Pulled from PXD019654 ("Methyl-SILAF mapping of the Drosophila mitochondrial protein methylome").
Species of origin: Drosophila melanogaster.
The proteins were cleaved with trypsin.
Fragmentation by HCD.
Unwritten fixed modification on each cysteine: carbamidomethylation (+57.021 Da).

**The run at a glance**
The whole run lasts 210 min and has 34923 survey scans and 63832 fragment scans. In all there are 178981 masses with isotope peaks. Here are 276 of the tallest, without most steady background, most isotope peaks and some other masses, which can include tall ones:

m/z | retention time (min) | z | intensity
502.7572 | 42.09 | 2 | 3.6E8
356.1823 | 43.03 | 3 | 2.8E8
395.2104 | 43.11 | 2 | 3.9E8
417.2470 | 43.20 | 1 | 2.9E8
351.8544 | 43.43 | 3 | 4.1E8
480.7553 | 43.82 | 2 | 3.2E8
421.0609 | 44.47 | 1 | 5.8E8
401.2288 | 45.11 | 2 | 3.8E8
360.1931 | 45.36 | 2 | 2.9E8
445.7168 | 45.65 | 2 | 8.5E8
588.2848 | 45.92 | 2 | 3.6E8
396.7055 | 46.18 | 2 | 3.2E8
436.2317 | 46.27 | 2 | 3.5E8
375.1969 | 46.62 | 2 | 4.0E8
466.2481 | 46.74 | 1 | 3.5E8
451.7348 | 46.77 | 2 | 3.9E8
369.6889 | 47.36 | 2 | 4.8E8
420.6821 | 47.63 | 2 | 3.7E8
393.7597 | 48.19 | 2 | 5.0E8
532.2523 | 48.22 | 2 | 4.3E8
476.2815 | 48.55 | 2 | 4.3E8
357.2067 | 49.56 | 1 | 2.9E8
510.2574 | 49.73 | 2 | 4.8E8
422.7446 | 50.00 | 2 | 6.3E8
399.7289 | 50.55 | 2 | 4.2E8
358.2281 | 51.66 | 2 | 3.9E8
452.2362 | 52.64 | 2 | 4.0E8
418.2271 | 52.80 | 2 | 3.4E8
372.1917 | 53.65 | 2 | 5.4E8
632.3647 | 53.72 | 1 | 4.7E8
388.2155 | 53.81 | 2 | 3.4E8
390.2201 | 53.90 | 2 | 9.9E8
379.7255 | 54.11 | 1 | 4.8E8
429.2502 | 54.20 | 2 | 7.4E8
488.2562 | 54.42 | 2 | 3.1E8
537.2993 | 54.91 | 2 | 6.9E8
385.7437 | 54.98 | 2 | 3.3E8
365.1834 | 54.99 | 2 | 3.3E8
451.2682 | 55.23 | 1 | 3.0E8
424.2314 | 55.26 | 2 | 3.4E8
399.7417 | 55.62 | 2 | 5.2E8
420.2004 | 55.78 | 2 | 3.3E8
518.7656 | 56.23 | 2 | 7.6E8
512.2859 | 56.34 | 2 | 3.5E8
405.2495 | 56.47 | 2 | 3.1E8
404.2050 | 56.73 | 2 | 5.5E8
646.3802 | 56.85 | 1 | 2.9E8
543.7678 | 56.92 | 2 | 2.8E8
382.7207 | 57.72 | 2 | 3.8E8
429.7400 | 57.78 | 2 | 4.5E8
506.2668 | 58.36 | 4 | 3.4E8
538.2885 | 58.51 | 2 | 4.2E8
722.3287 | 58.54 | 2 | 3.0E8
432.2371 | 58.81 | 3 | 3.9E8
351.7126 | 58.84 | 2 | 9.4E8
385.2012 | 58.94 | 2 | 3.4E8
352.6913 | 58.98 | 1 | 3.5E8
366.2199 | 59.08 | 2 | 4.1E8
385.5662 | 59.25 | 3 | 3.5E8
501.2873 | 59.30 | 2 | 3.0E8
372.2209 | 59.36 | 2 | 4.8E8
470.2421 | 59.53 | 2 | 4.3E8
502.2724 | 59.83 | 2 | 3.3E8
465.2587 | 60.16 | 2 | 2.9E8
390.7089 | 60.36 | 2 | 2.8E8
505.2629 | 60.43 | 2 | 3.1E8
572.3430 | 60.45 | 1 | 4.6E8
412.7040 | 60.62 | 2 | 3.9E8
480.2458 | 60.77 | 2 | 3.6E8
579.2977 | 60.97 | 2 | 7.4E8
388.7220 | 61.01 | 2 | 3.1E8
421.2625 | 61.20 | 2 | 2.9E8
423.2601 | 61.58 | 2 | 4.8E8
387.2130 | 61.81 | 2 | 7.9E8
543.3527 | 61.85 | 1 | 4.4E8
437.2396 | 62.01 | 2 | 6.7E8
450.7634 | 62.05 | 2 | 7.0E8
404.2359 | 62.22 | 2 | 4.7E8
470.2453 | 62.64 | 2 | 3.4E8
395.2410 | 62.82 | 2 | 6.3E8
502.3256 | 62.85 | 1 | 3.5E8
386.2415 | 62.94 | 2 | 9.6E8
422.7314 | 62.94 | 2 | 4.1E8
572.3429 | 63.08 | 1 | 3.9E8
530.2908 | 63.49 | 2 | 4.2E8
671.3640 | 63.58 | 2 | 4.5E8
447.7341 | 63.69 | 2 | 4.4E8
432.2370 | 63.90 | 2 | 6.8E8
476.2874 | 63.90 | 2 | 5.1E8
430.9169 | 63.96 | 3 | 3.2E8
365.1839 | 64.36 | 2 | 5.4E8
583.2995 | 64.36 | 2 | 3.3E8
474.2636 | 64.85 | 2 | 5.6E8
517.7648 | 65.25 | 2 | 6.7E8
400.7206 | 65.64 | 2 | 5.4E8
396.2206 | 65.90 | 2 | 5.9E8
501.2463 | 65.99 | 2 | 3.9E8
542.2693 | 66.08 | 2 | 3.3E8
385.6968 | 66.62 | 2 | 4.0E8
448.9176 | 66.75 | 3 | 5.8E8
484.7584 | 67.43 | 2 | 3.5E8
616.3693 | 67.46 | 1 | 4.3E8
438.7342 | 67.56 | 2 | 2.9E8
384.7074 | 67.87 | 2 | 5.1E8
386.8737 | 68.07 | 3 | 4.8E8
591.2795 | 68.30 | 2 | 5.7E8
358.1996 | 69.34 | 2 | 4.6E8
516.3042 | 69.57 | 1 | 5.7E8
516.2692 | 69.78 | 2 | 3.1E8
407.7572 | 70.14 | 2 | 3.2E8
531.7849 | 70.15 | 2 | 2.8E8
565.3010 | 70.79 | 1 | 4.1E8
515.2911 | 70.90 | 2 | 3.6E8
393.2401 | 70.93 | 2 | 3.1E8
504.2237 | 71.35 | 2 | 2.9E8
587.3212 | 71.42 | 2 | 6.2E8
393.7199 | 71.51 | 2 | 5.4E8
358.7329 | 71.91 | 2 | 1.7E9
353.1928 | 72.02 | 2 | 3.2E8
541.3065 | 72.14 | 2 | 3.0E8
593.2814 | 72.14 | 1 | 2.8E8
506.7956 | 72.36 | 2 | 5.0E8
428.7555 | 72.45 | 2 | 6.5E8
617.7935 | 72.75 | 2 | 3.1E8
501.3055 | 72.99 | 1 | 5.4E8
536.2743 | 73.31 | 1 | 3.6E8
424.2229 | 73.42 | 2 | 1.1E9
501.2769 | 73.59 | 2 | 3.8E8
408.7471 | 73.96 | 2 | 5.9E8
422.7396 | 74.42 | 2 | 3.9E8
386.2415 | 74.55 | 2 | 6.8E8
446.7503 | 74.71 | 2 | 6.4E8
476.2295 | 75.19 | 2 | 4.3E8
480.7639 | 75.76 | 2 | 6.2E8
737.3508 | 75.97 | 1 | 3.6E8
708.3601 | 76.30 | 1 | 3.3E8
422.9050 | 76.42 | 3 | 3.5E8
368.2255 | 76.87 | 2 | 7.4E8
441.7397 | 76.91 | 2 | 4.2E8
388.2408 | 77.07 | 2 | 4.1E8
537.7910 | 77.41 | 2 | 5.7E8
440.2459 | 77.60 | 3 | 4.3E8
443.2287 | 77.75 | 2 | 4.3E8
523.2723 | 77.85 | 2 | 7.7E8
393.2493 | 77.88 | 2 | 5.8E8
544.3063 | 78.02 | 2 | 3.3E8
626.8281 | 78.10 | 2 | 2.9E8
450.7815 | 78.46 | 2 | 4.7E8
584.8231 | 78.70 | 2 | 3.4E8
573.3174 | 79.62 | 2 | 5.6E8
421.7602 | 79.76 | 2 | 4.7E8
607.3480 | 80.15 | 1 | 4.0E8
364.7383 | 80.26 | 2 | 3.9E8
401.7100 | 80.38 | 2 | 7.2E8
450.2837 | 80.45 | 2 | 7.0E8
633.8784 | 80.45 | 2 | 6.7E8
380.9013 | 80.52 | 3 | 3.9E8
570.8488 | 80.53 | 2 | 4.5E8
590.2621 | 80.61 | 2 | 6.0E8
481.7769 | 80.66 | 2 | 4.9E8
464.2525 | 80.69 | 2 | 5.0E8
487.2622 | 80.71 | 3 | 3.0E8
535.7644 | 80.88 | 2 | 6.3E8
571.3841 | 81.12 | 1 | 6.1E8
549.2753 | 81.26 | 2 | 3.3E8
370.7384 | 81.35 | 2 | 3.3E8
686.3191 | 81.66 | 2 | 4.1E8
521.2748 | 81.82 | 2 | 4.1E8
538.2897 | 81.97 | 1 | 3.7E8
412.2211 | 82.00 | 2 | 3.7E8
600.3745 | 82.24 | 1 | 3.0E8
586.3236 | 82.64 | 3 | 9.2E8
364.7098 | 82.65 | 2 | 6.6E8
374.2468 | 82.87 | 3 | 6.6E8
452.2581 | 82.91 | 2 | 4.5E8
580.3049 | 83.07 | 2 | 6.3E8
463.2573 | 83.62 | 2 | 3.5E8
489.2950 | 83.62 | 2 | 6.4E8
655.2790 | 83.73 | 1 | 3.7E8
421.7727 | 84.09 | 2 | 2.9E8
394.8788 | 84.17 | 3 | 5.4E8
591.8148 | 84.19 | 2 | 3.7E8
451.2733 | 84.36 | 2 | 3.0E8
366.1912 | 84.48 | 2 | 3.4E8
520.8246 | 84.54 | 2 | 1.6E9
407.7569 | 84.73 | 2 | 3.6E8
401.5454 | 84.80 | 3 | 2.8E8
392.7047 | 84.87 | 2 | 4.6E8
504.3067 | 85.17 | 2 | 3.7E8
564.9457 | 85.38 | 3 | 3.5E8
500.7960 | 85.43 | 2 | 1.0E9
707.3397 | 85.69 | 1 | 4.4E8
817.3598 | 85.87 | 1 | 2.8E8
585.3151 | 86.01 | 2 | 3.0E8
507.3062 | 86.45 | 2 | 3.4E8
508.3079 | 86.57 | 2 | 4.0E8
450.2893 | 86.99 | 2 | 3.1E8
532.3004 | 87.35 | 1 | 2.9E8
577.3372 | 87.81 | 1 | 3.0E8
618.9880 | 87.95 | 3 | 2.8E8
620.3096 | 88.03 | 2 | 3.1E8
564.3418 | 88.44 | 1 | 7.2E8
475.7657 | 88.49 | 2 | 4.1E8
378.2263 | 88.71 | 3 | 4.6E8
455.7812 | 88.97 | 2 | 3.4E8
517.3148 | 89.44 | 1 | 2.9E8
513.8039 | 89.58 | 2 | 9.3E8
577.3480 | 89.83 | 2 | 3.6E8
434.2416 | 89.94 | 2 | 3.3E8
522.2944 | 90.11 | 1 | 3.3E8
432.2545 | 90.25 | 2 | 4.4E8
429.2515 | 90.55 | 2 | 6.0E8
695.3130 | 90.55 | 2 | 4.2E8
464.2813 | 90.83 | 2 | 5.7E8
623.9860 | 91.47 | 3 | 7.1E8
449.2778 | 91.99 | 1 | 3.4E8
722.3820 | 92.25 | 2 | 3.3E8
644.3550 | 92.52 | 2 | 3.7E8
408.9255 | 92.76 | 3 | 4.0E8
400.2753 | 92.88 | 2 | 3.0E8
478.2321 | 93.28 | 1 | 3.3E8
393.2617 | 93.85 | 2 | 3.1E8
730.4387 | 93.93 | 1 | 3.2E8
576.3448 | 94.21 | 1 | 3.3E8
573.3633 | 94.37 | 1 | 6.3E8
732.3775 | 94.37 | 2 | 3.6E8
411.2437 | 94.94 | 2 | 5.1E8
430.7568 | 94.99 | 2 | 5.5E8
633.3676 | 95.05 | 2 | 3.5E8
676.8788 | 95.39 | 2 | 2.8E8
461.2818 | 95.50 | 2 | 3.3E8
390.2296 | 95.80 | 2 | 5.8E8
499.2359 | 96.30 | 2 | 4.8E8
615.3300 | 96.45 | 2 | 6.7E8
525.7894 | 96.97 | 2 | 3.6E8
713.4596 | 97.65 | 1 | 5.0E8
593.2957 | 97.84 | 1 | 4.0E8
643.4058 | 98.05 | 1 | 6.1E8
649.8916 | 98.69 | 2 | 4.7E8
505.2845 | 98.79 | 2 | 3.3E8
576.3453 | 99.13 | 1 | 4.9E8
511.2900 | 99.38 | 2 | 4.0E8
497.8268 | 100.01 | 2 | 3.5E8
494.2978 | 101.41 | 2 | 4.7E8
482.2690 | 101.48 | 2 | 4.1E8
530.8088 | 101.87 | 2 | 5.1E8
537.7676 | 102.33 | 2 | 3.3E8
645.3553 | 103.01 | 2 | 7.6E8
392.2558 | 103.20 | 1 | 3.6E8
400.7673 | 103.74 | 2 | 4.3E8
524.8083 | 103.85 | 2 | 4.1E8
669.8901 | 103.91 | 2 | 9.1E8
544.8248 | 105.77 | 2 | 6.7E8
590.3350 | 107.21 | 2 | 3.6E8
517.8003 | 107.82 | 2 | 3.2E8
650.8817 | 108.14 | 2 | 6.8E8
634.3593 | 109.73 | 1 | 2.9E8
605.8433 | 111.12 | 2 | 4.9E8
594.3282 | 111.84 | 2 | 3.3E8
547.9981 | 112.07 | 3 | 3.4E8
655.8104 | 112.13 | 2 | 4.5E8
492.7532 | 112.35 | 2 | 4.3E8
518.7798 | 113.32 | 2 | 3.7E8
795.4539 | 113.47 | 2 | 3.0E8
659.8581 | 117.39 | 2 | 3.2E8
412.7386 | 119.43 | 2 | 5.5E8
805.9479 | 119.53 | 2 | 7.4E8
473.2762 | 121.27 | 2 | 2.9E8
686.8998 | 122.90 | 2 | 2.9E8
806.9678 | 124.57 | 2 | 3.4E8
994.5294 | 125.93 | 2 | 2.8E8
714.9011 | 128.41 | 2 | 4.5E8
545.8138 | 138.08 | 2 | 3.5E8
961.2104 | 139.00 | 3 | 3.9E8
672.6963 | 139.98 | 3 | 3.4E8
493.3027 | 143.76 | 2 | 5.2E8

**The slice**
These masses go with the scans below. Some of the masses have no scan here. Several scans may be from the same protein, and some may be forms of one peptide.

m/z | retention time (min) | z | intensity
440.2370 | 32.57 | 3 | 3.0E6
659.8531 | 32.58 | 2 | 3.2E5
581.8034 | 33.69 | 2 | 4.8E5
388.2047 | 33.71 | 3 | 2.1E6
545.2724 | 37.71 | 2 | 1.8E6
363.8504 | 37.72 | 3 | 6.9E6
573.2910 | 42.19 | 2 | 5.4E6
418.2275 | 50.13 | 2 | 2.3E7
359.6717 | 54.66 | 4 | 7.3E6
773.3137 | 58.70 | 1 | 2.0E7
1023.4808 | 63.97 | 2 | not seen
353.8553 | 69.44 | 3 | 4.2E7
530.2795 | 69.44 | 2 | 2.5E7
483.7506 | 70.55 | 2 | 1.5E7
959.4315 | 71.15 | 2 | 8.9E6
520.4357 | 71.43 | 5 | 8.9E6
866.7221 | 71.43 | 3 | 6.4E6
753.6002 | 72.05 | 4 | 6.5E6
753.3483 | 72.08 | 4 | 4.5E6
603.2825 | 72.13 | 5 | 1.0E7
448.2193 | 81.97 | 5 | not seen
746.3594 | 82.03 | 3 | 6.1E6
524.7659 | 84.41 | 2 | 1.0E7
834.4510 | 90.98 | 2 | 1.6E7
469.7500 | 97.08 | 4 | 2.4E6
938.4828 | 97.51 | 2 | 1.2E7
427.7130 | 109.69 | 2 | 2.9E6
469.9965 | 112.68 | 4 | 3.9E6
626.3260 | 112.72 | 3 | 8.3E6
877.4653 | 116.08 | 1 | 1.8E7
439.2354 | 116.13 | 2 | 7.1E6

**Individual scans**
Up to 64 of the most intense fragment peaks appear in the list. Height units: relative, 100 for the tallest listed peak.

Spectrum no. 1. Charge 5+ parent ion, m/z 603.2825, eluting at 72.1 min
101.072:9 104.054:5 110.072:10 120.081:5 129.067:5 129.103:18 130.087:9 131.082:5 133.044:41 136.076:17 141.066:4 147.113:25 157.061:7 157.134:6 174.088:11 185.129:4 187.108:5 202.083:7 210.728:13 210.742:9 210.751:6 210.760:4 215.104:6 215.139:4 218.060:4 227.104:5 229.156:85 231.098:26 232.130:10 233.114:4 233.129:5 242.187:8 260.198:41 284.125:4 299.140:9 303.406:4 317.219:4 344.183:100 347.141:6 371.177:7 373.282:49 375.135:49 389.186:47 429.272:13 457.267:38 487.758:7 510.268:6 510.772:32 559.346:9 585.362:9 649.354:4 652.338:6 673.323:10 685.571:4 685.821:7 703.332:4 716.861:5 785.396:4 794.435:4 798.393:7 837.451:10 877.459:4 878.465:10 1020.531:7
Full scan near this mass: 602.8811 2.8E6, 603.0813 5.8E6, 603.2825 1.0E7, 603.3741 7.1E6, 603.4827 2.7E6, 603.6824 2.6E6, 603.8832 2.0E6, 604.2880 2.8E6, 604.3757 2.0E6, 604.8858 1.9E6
Fragment annotation: 101.07 -> immonium Q, 104.05 -> immonium M, 110.07 -> immonium H, 129.10 -> y1-H2O+, 130.09 -> y1-NH3+, 136.08 -> immonium Y, 147.11 -> y1+, 174.09 -> a2+, 202.08 -> b2+, 229.16 -> y2-NH3+, 317.22 -> y3+, 344.18 -> int EIT, 347.14 -> int SAGM, 375.14 -> int AGMD, 389.19 -> int PYQ, 487.76 -> y9++, 652.34 -> y12++, 716.86 -> y13++, 798.39 -> y14++, 837.45 -> y8+
Match: NSAGMDEHGKPYQYEITDHGYGKDAVK as its M+2 isotope (probable, 90%)
From: Uricase (Uro, P16163)

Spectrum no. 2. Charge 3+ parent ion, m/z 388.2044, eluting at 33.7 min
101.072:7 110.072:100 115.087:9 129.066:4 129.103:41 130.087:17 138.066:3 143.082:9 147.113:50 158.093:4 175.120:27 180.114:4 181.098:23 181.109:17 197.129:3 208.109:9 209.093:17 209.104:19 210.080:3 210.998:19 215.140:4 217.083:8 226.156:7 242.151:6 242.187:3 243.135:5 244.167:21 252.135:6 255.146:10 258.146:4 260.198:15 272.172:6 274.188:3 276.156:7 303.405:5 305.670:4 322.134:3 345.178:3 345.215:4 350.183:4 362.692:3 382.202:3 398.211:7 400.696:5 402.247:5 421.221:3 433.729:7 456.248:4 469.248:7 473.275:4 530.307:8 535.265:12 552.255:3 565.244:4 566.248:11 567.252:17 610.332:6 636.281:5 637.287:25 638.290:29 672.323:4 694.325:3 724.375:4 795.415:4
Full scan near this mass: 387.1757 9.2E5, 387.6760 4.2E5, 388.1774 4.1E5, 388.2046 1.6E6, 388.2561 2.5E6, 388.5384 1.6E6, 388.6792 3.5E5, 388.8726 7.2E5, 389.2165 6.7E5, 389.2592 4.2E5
Fragment annotation: 101.07 -> a1+, 110.07 -> immonium H, 115.09 -> int AA-CO, 129.10 -> y1-H2O+, 130.09 -> y1-NH3+, 143.08 -> int AA, 147.11 -> y1+, 208.11 -> b2-H2O+, 209.09 -> b2-NH3+, 226.16 -> y2-H2O+, 244.17 -> y2+, 305.67 -> y5++, 345.22 -> y3+, 350.18 -> b4-H2O+, 362.69 -> y6++, 382.20 -> p-H2O+++, 398.21 -> y7++, 400.70 -> b8-H2O++, 421.22 -> b5-H2O+, 433.73 -> y8++, 456.25 -> y4-NH3+, 469.25 -> y9++, 473.28 -> y4+, 535.27 -> b6-H2O+, 610.33 -> y5+, 672.32 -> b7-H2O+, 724.38 -> y6+, 795.42 -> y7+
Match: QPAAANHQTPK (secure, 99%)
From: Uricase (Uro, P16163)

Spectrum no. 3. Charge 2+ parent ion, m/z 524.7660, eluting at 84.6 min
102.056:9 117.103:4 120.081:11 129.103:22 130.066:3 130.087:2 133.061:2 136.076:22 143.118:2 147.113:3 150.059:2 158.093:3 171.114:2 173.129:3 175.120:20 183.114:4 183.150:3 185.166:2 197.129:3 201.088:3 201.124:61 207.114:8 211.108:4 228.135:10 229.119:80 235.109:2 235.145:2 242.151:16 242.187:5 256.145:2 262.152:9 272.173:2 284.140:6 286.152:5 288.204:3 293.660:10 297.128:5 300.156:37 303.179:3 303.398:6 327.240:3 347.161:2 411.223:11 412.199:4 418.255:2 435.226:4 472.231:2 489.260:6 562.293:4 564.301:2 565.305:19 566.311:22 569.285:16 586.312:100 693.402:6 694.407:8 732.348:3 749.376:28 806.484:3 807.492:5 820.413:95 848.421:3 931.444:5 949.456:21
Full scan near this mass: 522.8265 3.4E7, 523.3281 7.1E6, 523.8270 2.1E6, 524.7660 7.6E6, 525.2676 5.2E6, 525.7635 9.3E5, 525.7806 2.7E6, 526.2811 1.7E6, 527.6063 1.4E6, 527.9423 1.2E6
Fragment annotation: 102.06 -> immonium E, 136.08 -> immonium Y, 158.09 -> y1-NH3+, 175.12 -> y1+, 201.09 -> int EA, 201.12 -> a2+, 207.11 -> int AY-CO, 211.11 -> b2-H2O+, 229.12 -> b2+, 235.11 -> int AY, 256.15 -> int PW-CO, 284.14 -> int PW, 286.15 -> y2-NH3+, 293.66 -> y4++, 300.16 -> b3+, 303.18 -> y2+, 412.20 -> int PWQ, 472.23 -> y3-NH3+, 489.26 -> y3+, 569.29 -> y4-NH3+, 586.31 -> y4+, 732.35 -> y5-NH3+, 749.38 -> y5+, 820.41 -> y6+, 931.44 -> y7-H2O+, 949.46 -> y7+
Match: VEAYPWQR (secure, 99%)
From: Uricase (Uro, P16163)

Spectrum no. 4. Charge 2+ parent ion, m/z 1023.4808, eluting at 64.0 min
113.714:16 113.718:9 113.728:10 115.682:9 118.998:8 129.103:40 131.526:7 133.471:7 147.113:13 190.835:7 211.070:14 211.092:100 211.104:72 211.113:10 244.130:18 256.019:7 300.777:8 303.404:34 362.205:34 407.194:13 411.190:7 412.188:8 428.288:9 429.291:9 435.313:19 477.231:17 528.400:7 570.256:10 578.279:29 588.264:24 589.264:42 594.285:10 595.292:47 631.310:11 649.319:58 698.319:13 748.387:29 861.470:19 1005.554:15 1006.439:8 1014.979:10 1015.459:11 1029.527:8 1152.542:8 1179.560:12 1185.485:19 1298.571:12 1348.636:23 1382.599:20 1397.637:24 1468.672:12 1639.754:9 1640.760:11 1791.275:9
Fragment annotation: 129.10 -> y1-H2O+, 147.11 -> y1+, 244.13 -> b2+, 362.21 -> y3+, 407.19 -> b3+, 477.23 -> y4+, 570.26 -> b4+, 578.28 -> y5+, 631.31 -> y6-H2O+, 649.32 -> y6+, 698.32 -> b5+, 748.39 -> y7+, 861.47 -> y8+, 1185.49 -> b10+, 1298.57 -> b11+, 1348.64 -> y13+, 1397.64 -> b12+, 1468.67 -> b13+, 1639.75 -> y15+, 1640.76 -> y15+ iso1
Match: KDYYQGNNSDIVATDSQK (secure, 99%)
From: Uricase (Uro, P16163)

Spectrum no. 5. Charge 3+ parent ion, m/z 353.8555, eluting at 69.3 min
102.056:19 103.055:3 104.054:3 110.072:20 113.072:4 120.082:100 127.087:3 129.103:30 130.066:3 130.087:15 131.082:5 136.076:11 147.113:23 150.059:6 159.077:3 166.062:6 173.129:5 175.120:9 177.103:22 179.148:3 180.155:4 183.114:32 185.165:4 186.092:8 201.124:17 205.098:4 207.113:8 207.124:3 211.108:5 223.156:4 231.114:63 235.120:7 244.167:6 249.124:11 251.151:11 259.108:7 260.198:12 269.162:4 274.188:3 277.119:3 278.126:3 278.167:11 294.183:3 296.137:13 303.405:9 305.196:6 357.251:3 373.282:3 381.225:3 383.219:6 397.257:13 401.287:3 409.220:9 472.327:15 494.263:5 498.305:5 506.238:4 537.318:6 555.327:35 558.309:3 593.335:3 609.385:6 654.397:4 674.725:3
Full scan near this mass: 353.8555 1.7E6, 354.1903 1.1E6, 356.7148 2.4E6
Fragment annotation: 102.06 -> a1+, 110.07 -> immonium H, 120.08 -> immonium F, 129.10 -> y1-H2O+, 130.09 -> y1-NH3+, 131.08 -> int GT-CO, 147.11 -> y1+, 159.08 -> int GT, 223.16 -> int HL-CO, 249.12 -> a2+, 251.15 -> int HL, 259.11 -> b2-H2O+, 260.20 -> y2+, 269.16 -> y5-H2O++, 277.12 -> b2+, 278.13 -> int GTH-H2O, 278.17 -> y5++, 296.14 -> int GTH, 383.22 -> y7-H2O++, 397.26 -> y3+, 409.22 -> int GTHL, 498.31 -> y4+, 537.32 -> y5-H2O+, 555.33 -> y5+, 654.40 -> y6+
Match: EFEVGTHLK (secure, 99%)
From: Uricase (Uro, P16163)

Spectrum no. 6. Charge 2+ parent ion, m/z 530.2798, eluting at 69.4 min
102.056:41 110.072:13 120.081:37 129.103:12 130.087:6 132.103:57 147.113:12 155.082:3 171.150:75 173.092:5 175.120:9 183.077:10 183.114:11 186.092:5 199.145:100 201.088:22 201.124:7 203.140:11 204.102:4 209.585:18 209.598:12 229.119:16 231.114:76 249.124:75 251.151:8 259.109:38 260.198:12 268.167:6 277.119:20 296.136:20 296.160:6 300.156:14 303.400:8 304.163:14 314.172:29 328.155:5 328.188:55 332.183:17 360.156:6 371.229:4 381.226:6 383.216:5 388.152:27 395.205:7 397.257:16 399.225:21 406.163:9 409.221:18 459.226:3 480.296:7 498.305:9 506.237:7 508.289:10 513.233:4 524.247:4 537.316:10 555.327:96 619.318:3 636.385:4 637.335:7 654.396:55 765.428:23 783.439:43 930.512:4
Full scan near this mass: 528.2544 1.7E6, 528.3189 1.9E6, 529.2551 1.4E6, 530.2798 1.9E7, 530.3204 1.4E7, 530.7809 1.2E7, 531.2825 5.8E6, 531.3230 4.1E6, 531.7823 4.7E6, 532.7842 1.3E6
The same neutral mass as scan 5, at another charge and at about the same time. Recurring here: scan 5's b2+, y1+, y2+, y3+, y4+, y5+ and y6+.
Fragment annotation: 102.06 -> a1+, 110.07 -> immonium H, 120.08 -> immonium F, 129.10 -> y1-H2O+, 130.09 -> y1-NH3+, 147.11 -> y1+, 201.12 -> int EV-CO, 229.12 -> int EV, 249.12 -> a2+, 251.15 -> int HL, 259.11 -> b2-H2O+, 260.20 -> y2+, 277.12 -> b2+, 296.14 -> int GTH, 383.22 -> y7-H2O++, 388.15 -> b3-H2O+, 395.21 -> int VGTH, 397.26 -> y3+, 406.16 -> b3+, 409.22 -> int GTHL, 480.30 -> y4-H2O+, 498.31 -> y4+, 537.32 -> y5-H2O+, 555.33 -> y5+, 636.39 -> y6-H2O+, 654.40 -> y6+, 765.43 -> y7-H2O+, 783.44 -> y7+, 930.51 -> y8+
Match: EFEVGTHLK (secure, 99%)
From: Uricase (Uro, P16163)

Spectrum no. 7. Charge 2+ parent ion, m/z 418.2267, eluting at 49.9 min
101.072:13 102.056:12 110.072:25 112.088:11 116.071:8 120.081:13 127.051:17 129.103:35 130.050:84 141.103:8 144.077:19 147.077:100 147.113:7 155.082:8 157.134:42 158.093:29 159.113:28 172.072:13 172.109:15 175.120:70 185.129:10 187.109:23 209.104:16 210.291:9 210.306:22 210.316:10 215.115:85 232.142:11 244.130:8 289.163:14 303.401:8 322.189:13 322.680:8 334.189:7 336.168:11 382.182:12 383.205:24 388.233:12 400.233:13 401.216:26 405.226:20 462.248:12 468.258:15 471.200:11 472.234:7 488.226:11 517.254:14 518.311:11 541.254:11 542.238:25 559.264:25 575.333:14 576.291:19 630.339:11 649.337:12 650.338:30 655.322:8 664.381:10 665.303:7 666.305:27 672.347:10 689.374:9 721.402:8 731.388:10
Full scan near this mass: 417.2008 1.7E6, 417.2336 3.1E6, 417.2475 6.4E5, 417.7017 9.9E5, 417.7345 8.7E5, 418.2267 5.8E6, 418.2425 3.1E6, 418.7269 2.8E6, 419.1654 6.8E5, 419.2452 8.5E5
Fragment annotation: 101.07 -> immonium Q, 110.07 -> immonium H, 130.05 -> y1-NH3+, 144.08 -> a2+, 147.08 -> y1+, 172.07 -> b2+, 322.19 -> int HAI, 334.19 -> int PVH, 405.23 -> int PVHA, 468.26 -> y4+, 488.23 -> b5-NH3+, 518.31 -> int PVHAI, 559.26 -> b6-NH3+, 576.29 -> b6+, 664.38 -> y6+, 672.35 -> b7-NH3+, 689.37 -> b7+, 721.40 -> y7+
Match: NGPVHAIQ (secure, 98%)
From: Uricase (Uro, P16163)

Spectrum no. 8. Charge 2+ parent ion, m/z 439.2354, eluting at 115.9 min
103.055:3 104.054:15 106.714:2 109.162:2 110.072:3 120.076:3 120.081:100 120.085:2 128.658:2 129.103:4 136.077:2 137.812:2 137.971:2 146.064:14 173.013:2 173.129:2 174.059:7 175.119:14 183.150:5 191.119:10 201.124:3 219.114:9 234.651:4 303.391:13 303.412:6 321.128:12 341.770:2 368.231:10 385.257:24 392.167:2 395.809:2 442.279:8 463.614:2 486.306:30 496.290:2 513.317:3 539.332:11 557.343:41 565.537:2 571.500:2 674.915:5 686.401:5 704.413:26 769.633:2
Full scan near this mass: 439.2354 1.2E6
Fragment annotation: 104.05 -> immonium M, 120.08 -> immonium F, 146.06 -> a1+, 174.06 -> b1+, 175.12 -> y1+, 191.12 -> int FA-CO, 219.11 -> int FA, 234.65 -> y4-H2O++, 321.13 -> b2+, 368.23 -> y3-NH3+, 385.26 -> y3+, 392.17 -> b3+, 486.31 -> y4+, 539.33 -> y5-H2O+, 557.34 -> y5+, 686.40 -> y6-H2O+, 704.41 -> y6+
Match: [Acetyl]-MFATPLR (secure, 99%)
From: Uricase (Uro, P16163)

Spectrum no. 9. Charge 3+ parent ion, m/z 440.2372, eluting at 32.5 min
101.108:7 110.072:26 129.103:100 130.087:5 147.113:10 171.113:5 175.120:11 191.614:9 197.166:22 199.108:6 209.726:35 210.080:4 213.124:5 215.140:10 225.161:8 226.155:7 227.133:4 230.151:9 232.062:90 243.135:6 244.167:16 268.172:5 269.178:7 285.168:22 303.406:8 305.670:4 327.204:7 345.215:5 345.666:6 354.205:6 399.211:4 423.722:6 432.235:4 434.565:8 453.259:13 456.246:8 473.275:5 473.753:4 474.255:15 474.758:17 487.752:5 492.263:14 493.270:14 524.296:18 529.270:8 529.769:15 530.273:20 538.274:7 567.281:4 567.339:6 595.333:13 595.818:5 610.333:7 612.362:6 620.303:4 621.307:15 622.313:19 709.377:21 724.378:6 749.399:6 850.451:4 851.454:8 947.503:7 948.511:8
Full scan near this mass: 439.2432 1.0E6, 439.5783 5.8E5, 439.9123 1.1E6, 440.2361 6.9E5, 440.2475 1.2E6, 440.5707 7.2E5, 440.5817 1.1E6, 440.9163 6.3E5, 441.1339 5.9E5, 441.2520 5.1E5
Compared with scan 2, the neutral mass is about 156.10 Da heavier. The peaks in common include scan 2's y1+, y2+, y3+, y4+, y5+, y5++ and y6+.
Fragment annotation: 101.11 -> immonium K, 110.07 -> immonium H, 129.10 -> y1-H2O+, 130.09 -> y1-NH3+, 147.11 -> y1+, 191.61 -> b3++, 226.16 -> y2-H2O+, 227.13 -> b4++, 244.17 -> y2+, 285.17 -> b2+, 305.67 -> y5++, 327.20 -> y3-H2O+, 345.22 -> y3+, 423.72 -> b8++, 434.57 -> p-NH3+++, 453.26 -> b4+, 456.25 -> y4-NH3+, 473.28 -> y4+, 487.75 -> b9++, 524.30 -> b5+, 529.27 -> b10-H2O++, 538.27 -> b10++, 567.34 -> a6+, 595.33 -> b6+, 610.33 -> y5+, 709.38 -> b7+, 724.38 -> y6+
Match: RQPAAANHQTPK (secure, 99%)
From: Uricase (Uro, P16163)

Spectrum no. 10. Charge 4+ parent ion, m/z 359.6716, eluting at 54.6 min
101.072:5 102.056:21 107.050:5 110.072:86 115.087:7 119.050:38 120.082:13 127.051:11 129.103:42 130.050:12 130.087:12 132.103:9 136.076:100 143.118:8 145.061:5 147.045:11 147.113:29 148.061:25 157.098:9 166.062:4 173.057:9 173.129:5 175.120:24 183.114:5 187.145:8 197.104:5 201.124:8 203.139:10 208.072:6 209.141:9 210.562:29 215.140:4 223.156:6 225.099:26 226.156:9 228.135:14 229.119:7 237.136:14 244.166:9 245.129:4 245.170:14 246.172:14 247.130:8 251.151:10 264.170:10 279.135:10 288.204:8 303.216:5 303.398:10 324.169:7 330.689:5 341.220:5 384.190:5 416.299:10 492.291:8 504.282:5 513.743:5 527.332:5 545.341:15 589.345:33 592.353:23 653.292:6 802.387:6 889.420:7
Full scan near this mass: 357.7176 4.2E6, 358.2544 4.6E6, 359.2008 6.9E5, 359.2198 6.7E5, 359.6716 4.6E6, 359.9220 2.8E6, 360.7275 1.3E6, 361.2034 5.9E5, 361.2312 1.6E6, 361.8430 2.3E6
Fragment annotation: 102.06 -> immonium E, 110.07 -> immonium H, 130.05 -> y1-H2O+, 136.08 -> immonium Y, 148.06 -> y1+, 229.12 -> y2-H2O+, 247.13 -> y2+, 324.17 -> int SHV, 384.19 -> y3+, 802.39 -> y7-H2O+
Match: YSHVEEAHVHVE (outside chance, 35%)
From: Uricase (Uro, P16163), if the peptide is right

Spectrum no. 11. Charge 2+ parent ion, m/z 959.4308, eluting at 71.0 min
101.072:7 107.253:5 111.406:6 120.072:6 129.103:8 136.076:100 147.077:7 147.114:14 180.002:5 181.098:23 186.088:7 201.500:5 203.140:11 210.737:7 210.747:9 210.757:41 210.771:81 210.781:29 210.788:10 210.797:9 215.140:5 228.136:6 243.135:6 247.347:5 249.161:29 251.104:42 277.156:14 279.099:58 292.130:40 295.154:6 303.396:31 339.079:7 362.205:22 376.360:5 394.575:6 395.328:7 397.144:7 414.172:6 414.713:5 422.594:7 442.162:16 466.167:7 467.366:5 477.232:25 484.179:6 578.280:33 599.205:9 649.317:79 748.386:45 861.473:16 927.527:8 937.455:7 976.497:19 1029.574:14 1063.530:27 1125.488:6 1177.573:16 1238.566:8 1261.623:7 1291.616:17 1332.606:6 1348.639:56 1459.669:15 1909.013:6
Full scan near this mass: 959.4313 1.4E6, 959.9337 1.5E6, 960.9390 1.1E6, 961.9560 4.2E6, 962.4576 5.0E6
Against scan 4, this peptide measures about 128.10 Da lighter. The peaks in common include that scan's y1+, y3+, y4+, y5+, y6+, y7+, y8+ and y13+. Moved by the same mass: scan 4's b3+ to 279.10 (b2+ here), b4+ to 442.16 (b3+ here).
Fragment annotation: 101.07 -> immonium Q, 129.10 -> y1-H2O+, 136.08 -> immonium Y, 147.11 -> y1+, 186.09 -> int QG, 251.10 -> a2+, 279.10 -> b2+, 292.13 -> int YQ, 362.21 -> y3+, 414.17 -> a3+, 442.16 -> b3+, 477.23 -> y4+, 578.28 -> y5+, 649.32 -> y6+, 748.39 -> y7+, 861.47 -> y8+, 976.50 -> y9+, 1063.53 -> y10+, 1177.57 -> y11+, 1291.62 -> y12+, 1348.64 -> y13+, 1459.67 -> y14-NH3+
Match: DYYQGNNSDIVATDSQK (secure, 99%)
From: Uricase (Uro, P16163)

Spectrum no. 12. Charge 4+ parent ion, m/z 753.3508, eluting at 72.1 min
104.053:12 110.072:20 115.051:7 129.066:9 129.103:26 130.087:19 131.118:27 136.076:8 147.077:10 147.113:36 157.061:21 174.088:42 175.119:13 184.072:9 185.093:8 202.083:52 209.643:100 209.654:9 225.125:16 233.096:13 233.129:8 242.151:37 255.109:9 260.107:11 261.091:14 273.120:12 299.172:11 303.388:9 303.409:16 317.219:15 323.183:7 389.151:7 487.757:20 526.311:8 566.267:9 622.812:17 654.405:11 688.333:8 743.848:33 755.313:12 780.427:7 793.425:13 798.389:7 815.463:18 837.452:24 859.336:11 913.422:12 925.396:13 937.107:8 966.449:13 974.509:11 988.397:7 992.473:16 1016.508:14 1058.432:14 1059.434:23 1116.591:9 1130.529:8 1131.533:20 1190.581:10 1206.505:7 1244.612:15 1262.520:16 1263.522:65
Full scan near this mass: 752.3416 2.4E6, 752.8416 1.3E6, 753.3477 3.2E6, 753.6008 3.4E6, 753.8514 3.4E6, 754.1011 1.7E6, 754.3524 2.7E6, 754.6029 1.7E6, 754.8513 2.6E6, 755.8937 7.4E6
Fragment annotation: 104.05 -> immonium M, 110.07 -> immonium H, 129.10 -> y1-H2O+, 130.09 -> y1-NH3+, 136.08 -> immonium Y, 147.11 -> y1+, 174.09 -> a2+, 184.07 -> b2-H2O+, 202.08 -> b2+, 255.11 -> b3-H2O+, 260.11 -> int AGM, 273.12 -> b3+, 317.22 -> y3+, 323.18 -> int HGK, 487.76 -> y9++, 780.43 -> y7+, 798.39 -> y14++, 837.45 -> y8+, 913.42 -> y24+++, 937.11 -> y25+++, 974.51 -> y9+, 992.47 -> y17++, 1190.58 -> y11+
Match: NSAGMDEHGKPYQYEITDHGYGKDAVK (probable, 90%)
From: Uricase (Uro, P16163)

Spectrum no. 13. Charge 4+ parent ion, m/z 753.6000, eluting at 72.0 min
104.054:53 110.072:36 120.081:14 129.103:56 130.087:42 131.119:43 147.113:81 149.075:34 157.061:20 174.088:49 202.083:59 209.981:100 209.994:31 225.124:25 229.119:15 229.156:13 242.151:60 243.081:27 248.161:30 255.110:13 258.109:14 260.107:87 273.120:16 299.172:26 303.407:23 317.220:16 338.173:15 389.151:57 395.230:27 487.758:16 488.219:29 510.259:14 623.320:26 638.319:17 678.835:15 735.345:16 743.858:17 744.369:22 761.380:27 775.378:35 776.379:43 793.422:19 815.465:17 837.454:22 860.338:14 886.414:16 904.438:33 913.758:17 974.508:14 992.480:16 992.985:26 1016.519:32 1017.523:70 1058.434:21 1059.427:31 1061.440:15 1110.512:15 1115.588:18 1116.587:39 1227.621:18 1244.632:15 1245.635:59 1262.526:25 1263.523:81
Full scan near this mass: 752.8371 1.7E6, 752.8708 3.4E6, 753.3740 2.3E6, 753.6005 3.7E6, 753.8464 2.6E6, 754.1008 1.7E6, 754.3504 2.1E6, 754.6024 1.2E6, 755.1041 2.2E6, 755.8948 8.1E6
Fragment annotation: 104.05 -> immonium M, 110.07 -> immonium H, 129.10 -> y1-H2O+, 130.09 -> y1-NH3+, 147.11 -> y1+, 174.09 -> a2+, 202.08 -> b2+, 229.16 -> y2-NH3+, 255.11 -> b3-H2O+, 260.11 -> int AGM, 273.12 -> b3+, 317.22 -> y3+, 487.76 -> y9++, 837.45 -> y8+, 974.51 -> y9+, 992.48 -> y17++, 992.99 -> y17++ iso1
Match: NSAGMDEHGKPYQYEITDHGYGKDAVK as its M+1 isotope (probable, 90%)
From: Uricase (Uro, P16163)

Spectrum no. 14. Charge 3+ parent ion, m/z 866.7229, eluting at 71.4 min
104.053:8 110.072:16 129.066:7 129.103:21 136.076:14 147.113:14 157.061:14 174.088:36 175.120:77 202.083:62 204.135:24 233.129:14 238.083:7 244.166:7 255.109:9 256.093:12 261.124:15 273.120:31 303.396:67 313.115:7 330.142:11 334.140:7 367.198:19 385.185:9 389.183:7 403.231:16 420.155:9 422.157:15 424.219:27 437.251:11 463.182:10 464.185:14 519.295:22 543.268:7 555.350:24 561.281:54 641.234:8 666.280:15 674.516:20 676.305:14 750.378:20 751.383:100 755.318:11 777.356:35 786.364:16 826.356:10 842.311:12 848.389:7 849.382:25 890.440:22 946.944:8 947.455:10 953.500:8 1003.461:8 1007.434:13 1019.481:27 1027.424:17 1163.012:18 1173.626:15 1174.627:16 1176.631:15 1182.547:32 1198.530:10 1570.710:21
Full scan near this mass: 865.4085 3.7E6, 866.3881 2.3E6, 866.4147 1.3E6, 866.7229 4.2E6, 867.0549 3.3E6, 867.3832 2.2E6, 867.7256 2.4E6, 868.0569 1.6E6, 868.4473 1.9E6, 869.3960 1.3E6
Fragment annotation: 104.05 -> immonium M, 110.07 -> immonium H, 129.07 -> int AG, 129.10 -> y1-H2O+, 136.08 -> immonium Y, 147.11 -> y1+, 174.09 -> a2+, 202.08 -> b2+, 204.14 -> y2+, 233.13 -> int PY-CO, 255.11 -> b3-H2O+, 256.09 -> b3-NH3+, 261.12 -> int PY, 273.12 -> b3+, 313.12 -> b4-NH3+, 330.14 -> b4+, 367.20 -> y3+, 389.18 -> y7++, 424.22 -> y4+, 561.28 -> y5+, 676.31 -> y6+, 777.36 -> y7+, 842.31 -> b8+, 890.44 -> y8+, 946.94 -> y16++, 1019.48 -> y9+, 1027.42 -> b10+, 1163.01 -> y20++, 1182.55 -> y10+, 1198.53 -> y21++, 1570.71 -> y13+
Match: NSAGMDEHGKPYQYEITDHGYGK as its M+1 isotope (secure, 99%)
From: Uricase (Uro, P16163)

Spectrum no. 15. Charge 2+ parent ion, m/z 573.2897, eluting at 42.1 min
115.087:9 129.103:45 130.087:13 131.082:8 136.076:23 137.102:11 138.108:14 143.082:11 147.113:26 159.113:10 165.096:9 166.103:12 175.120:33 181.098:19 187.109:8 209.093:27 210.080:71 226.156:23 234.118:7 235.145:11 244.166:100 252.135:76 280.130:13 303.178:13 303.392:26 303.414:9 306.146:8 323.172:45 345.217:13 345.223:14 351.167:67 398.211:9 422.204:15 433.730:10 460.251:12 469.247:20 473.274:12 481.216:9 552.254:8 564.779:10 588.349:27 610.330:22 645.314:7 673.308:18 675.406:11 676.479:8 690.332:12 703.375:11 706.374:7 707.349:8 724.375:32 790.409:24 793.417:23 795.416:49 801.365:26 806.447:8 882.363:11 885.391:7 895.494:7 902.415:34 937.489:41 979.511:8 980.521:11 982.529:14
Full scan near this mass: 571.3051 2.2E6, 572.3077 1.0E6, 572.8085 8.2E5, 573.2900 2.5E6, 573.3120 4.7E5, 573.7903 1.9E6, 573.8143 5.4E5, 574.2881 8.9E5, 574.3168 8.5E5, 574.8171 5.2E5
Relative to scan 2, the neutral mass is about 17.03 Da lighter. Shared peaks include that scan's y3+, y4+, y5+, y6+, y7+, y7++, y8++ and y9++.
Fragment annotation: 115.09 -> int AA-CO, 129.10 -> y1-H2O+, 130.09 -> y1-NH3+, 143.08 -> int AA, 147.11 -> y1+, 181.10 -> a2+, 209.09 -> b2+, 226.16 -> y2-H2O+, 244.17 -> y2+, 252.14 -> a3+, 280.13 -> b3+, 323.17 -> a4+, 345.22 -> y3+, 351.17 -> b4+, 398.21 -> y7++, 422.20 -> b5+, 433.73 -> y8++, 469.25 -> y9++, 473.27 -> y4+, 481.22 -> int NHQT, 564.78 -> p-NH3++, 610.33 -> y5+, 645.31 -> a7+, 673.31 -> b7+, 707.35 -> y6-NH3+, 724.38 -> y6+, 795.42 -> y7+, 801.37 -> b8+, 885.39 -> b9-NH3+, 902.42 -> b9+, 937.49 -> y9+
Match: [Gln->pyro-Glu]-QPAAANHQTPK (secure, 99%)
From: Uricase (Uro, P16163)

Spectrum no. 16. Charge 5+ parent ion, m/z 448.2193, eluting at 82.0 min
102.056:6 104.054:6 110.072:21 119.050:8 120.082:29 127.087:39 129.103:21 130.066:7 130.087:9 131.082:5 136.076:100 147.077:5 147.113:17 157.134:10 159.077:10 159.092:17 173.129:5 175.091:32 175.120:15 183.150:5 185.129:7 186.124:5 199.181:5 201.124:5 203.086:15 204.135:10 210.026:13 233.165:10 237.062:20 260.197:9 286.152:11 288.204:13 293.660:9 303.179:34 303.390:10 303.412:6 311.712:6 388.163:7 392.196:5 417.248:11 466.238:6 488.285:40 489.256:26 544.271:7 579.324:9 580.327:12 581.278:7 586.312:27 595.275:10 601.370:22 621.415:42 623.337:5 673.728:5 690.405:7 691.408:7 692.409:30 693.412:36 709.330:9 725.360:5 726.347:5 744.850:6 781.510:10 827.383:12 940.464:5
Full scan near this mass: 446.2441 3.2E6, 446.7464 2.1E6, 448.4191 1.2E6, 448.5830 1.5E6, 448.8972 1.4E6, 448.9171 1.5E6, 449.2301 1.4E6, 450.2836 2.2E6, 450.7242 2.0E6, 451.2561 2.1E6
Compared with scan 3, this peptide measures about 1188.54 Da heavier. Shared peaks include that scan's y1+, y2+, y3+, y4+ and y4++.
Fragment annotation: 102.06 -> immonium E, 110.07 -> immonium H, 136.08 -> immonium Y, 159.09 -> immonium W, 175.12 -> y1+, 286.15 -> y2-NH3+, 293.66 -> y4++, 303.18 -> y2+, 388.16 -> b3+, 489.26 -> y3+, 586.31 -> y4+, 595.28 -> b10++, 709.33 -> b12++, 744.85 -> b13++
Match: YSHVEEAHVHVEAYPWQR (probable, 90%)
From: Uricase (Uro, P16163)

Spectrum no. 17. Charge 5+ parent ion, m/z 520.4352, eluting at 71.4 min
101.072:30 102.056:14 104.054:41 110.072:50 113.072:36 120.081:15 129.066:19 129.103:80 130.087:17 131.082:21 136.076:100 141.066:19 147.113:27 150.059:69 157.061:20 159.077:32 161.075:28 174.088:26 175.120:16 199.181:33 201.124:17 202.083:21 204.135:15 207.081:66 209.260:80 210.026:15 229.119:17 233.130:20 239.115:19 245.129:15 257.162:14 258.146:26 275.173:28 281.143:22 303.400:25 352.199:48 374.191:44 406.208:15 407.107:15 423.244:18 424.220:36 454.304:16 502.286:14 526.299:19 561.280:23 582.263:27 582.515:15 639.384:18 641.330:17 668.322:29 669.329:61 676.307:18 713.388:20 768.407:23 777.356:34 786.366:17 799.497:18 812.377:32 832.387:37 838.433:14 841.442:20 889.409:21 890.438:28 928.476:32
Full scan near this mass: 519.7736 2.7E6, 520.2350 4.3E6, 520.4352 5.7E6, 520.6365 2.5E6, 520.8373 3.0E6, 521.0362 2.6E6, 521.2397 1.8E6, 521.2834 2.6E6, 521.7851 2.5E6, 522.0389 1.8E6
Fragment annotation: 101.07 -> immonium Q, 102.06 -> immonium E, 104.05 -> immonium M, 110.07 -> immonium H, 129.10 -> y1-H2O+, 130.09 -> y1-NH3+, 136.08 -> immonium Y, 147.11 -> y1+, 174.09 -> a2+, 202.08 -> b2+, 204.14 -> y2+, 281.14 -> y5++, 406.21 -> y4-H2O+, 424.22 -> y4+, 561.28 -> y5+, 676.31 -> y6+, 777.36 -> y7+, 890.44 -> y8+
Match: NSAGMDEHGKPYQYEITDHGYGK as its M+1 isotope (probable, 85%)
From: Uricase (Uro, P16163)

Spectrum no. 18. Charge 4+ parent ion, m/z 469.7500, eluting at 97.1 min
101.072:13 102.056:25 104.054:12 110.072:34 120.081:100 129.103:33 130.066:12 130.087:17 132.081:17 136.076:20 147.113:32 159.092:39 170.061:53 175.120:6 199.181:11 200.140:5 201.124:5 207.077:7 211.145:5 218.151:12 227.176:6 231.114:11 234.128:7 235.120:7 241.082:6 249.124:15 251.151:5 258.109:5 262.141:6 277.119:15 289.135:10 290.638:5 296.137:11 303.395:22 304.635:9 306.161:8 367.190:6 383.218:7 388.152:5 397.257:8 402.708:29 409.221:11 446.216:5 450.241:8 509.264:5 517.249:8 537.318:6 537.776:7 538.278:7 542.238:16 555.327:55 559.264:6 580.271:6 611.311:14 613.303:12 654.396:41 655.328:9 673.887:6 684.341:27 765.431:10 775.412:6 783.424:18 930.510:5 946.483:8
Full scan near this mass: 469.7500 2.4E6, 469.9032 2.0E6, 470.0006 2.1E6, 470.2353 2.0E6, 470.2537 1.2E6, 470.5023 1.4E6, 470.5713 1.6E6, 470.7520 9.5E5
Relative to scan 6, the neutral mass is about 816.43 Da heavier. The peaks in common include that scan's y1+, y3+, y5+, y6+ and y8+.
Fragment annotation: 101.07 -> immonium Q, 102.06 -> immonium E, 110.07 -> immonium H, 120.08 -> immonium F, 129.10 -> y1-H2O+, 130.09 -> y1-NH3+, 147.11 -> y1+, 296.14 -> int GTH, 383.22 -> y7-H2O++, 397.26 -> y3+, 409.22 -> b8++, 537.32 -> y5-H2O+, 555.33 -> y5+, 559.26 -> b6-NH3+, 654.40 -> y6+, 765.43 -> y7-H2O+, 930.51 -> y8+, 946.48 -> b9+
Match: NGPVHAIQEFEVGTHLK (probable, 90%)
From: Uricase (Uro, P16163)

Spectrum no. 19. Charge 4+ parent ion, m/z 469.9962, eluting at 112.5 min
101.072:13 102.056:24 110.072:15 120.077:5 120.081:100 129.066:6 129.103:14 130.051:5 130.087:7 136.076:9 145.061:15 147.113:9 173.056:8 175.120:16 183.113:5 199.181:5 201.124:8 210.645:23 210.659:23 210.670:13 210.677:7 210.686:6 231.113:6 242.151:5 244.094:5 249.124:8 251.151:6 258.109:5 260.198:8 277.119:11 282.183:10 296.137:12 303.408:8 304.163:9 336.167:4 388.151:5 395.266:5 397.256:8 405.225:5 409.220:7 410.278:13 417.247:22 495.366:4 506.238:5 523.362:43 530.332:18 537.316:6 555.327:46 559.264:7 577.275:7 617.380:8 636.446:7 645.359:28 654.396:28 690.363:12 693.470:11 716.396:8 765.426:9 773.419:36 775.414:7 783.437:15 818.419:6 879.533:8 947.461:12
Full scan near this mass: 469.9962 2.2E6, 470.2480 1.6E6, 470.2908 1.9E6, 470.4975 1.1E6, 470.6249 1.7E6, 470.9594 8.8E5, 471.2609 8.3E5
Compared with scan 18, this peptide measures about 0.98 Da heavier. The peaks in common include that scan's y1+, y3+, y5+ and y6+. Moved by the same mass: that scan's b9+ to 947.46.
Fragment annotation: 101.07 -> immonium Q, 102.06 -> immonium E, 110.07 -> immonium H, 120.08 -> immonium F, 129.10 -> y1-H2O+, 130.09 -> y1-NH3+, 145.06 -> a2+, 147.11 -> y1+, 173.06 -> b2+, 260.20 -> y2+, 296.14 -> int GTH, 397.26 -> y3+, 405.23 -> int PVHA, 409.22 -> int GTHL, 506.24 -> b5+, 537.32 -> y5-H2O+, 555.33 -> y5+, 559.26 -> b6-H2O+, 577.28 -> b6+, 654.40 -> y6+, 690.36 -> b7+, 765.43 -> y7-H2O+, 783.44 -> y7+, 818.42 -> b8+, 947.46 -> b9+
Match: N[Deamidated]GPVHAIQEFEVGTHLK (secure, 98%)
From: Uricase (Uro, P16163)

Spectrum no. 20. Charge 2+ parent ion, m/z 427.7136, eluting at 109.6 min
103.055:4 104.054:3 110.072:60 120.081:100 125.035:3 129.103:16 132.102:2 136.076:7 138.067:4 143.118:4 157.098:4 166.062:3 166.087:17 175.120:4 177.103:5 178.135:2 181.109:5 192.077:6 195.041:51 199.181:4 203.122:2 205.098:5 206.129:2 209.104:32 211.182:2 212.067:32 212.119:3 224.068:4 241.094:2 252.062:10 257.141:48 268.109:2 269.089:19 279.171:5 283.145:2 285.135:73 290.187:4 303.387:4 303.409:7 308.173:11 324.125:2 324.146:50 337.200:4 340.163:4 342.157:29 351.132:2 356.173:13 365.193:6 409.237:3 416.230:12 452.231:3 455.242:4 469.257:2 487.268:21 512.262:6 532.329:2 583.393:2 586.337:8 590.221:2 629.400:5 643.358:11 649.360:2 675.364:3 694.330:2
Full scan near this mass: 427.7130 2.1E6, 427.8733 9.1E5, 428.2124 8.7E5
Fragment annotation: no assignments
Match: not identified

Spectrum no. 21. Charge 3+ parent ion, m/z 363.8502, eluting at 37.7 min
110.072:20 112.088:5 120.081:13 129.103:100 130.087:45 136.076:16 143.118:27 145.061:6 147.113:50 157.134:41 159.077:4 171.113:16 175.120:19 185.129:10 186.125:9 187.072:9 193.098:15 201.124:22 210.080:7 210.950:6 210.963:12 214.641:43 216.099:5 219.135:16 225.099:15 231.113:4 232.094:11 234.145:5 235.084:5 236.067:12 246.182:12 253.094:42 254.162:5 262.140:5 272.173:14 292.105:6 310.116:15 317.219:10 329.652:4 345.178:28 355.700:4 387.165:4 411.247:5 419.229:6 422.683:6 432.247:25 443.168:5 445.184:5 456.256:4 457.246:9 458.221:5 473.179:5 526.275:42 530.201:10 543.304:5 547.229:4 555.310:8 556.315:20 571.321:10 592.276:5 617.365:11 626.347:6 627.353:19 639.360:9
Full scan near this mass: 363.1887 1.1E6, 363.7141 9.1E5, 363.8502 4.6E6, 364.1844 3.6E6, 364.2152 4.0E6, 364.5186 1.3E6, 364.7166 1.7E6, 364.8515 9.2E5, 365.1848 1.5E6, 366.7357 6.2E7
Fragment annotation: 110.07 -> immonium H, 129.10 -> y1-H2O+, 130.09 -> y1-NH3+, 136.08 -> immonium Y, 147.11 -> y1+, 225.10 -> a2+, 235.08 -> b2-H2O+, 246.18 -> y2+, 253.09 -> b2+, 292.11 -> b3-H2O+, 310.12 -> b3+, 317.22 -> y3+, 329.65 -> b6++, 387.17 -> b7++, 419.23 -> y8++, 422.68 -> b8++, 432.25 -> y4+, 445.18 -> a4+, 473.18 -> b4+, 530.20 -> b5+, 617.37 -> y6+
Match: DHGYGKDAVK (secure, 99%)
From: Uricase (Uro, P16163)

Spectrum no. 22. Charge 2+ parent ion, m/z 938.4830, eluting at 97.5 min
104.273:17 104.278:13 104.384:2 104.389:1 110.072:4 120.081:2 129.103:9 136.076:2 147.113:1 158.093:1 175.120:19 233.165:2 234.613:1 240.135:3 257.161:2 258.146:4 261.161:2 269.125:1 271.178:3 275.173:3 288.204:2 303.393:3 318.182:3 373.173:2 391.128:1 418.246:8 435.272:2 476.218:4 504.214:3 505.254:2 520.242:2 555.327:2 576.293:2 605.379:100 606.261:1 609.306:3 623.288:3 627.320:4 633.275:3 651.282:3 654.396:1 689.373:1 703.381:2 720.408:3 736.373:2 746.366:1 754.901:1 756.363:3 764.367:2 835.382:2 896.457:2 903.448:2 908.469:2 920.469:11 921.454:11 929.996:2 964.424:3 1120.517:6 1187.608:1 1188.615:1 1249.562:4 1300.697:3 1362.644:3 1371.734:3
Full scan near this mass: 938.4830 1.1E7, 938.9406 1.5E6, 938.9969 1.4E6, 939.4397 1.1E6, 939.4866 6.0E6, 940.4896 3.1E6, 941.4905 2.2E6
Same neutral mass as scan 18, at another charge and at about the same time. Recurring here: scan 18's y1+, y5+ and y6+.
Fragment annotation: 110.07 -> immonium H, 120.08 -> immonium F, 129.10 -> y1-H2O+, 147.11 -> y1+, 269.13 -> b3+, 505.25 -> b5+, 555.33 -> y5+, 576.29 -> b6+, 654.40 -> y6+, 689.37 -> b7+, 754.90 -> y13++, 1187.61 -> y10+, 1188.62 -> y10+ iso1, 1300.70 -> y11+, 1371.73 -> y12+
Match: NGPVHAIQEFEVGTHLK (probable, 90%)
From: Uricase (Uro, P16163)

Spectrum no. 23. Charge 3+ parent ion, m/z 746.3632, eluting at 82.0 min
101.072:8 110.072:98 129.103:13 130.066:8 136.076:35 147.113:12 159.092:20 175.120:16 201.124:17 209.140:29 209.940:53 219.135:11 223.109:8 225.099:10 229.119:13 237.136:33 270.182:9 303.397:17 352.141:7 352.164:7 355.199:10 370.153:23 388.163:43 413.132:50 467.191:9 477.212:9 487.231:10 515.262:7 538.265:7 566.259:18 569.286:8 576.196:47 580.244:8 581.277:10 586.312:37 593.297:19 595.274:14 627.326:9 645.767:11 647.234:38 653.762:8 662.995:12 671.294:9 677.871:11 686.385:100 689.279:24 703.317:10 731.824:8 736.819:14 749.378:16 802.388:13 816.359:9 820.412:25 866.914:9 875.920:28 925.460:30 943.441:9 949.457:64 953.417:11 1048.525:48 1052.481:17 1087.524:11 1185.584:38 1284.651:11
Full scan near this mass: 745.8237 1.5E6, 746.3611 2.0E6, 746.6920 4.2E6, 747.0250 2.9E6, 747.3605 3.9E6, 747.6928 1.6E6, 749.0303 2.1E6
Same neutral mass as scan 16, in a different charge state and at about the same time. The peaks in common include that scan's b3+, b10++, y1+ and y4+.
Fragment annotation: 101.07 -> immonium Q, 110.07 -> immonium H, 136.08 -> immonium Y, 159.09 -> immonium W, 175.12 -> y1+, 201.12 -> int VE-CO, 209.14 -> int HV-CO, 223.11 -> a2+, 225.10 -> int SH, 229.12 -> int VE, 237.14 -> int HV, 370.15 -> b3-H2O+, 388.16 -> b3+, 467.19 -> int EEAH, 477.21 -> b8++, 487.23 -> b4+, 569.29 -> y4-NH3+, 586.31 -> y4+, 593.30 -> y9++, 595.27 -> b10++, 663.00 -> y16+++, 749.38 -> y5+, 802.39 -> y13-H2O++, 816.36 -> b7+, 820.41 -> y6+, 866.91 -> y14-H2O++, 875.92 -> y14++, 925.46 -> y15++, 949.46 -> y7+, 953.42 -> b8+, 1048.53 -> y8+, 1052.48 -> b9+, 1185.58 -> y9+, 1284.65 -> y10+
Match: YSHVEEAHVHVEAYPWQR (probable, 90%)
From: Uricase (Uro, P16163)

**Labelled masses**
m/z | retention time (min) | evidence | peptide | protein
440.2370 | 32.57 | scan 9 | RQPAAANHQTPK | Uro
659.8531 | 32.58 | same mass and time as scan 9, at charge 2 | RQPAAANHQTPK | Uro
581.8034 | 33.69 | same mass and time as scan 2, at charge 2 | QPAAANHQTPK | Uro
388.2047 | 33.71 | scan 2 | QPAAANHQTPK | Uro
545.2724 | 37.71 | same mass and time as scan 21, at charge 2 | DHGYGKDAVK | Uro
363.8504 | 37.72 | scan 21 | DHGYGKDAVK | Uro
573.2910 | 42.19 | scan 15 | [Gln->pyro-Glu]-QPAAANHQTPK | Uro
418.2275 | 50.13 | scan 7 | NGPVHAIQ | Uro
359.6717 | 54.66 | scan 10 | YSHVEEAHVHVE (only a guess) | Uro, if the peptide is right
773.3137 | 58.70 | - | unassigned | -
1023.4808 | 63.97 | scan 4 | KDYYQGNNSDIVATDSQK | Uro
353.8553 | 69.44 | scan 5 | EFEVGTHLK | Uro
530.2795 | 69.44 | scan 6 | EFEVGTHLK | Uro
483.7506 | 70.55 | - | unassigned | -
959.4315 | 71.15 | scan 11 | DYYQGNNSDIVATDSQK | Uro
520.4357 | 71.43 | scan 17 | NSAGMDEHGKPYQYEITDHGYGK as its M+1 isotope | Uro
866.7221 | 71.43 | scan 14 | NSAGMDEHGKPYQYEITDHGYGK as its M+1 isotope | Uro
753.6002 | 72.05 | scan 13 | NSAGMDEHGKPYQYEITDHGYGKDAVK as its M+1 isotope | Uro
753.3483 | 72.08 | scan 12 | NSAGMDEHGKPYQYEITDHGYGKDAVK | Uro
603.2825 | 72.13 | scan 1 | NSAGMDEHGKPYQYEITDHGYGKDAVK as its M+2 isotope | Uro
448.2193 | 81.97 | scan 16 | YSHVEEAHVHVEAYPWQR | Uro
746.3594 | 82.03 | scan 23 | YSHVEEAHVHVEAYPWQR | Uro
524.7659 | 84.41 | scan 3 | VEAYPWQR | Uro
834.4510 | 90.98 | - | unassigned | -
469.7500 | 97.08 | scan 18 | NGPVHAIQEFEVGTHLK | Uro
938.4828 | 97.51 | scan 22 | NGPVHAIQEFEVGTHLK | Uro
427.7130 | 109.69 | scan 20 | unassigned | -
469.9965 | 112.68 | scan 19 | N[Deamidated]GPVHAIQEFEVGTHLK | Uro
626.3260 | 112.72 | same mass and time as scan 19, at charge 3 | N[Deamidated]GPVHAIQEFEVGTHLK | Uro
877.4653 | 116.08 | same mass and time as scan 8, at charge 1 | [Acetyl]-MFATPLR | Uro
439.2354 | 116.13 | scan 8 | [Acetyl]-MFATPLR | Uro

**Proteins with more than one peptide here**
- Scans 1, 2, 3, 4, 5, 6, 7, 8, 9, 11, 12, 13, 14, 15, 16, 17, 18, 19, 21, 22 and 23: 13 peptides of Uricase (Uro, P16163). These scans cover residues 1-45, 52-68, 73-90 and 120-137 of its 352 residues. Scan 10 may belong here too.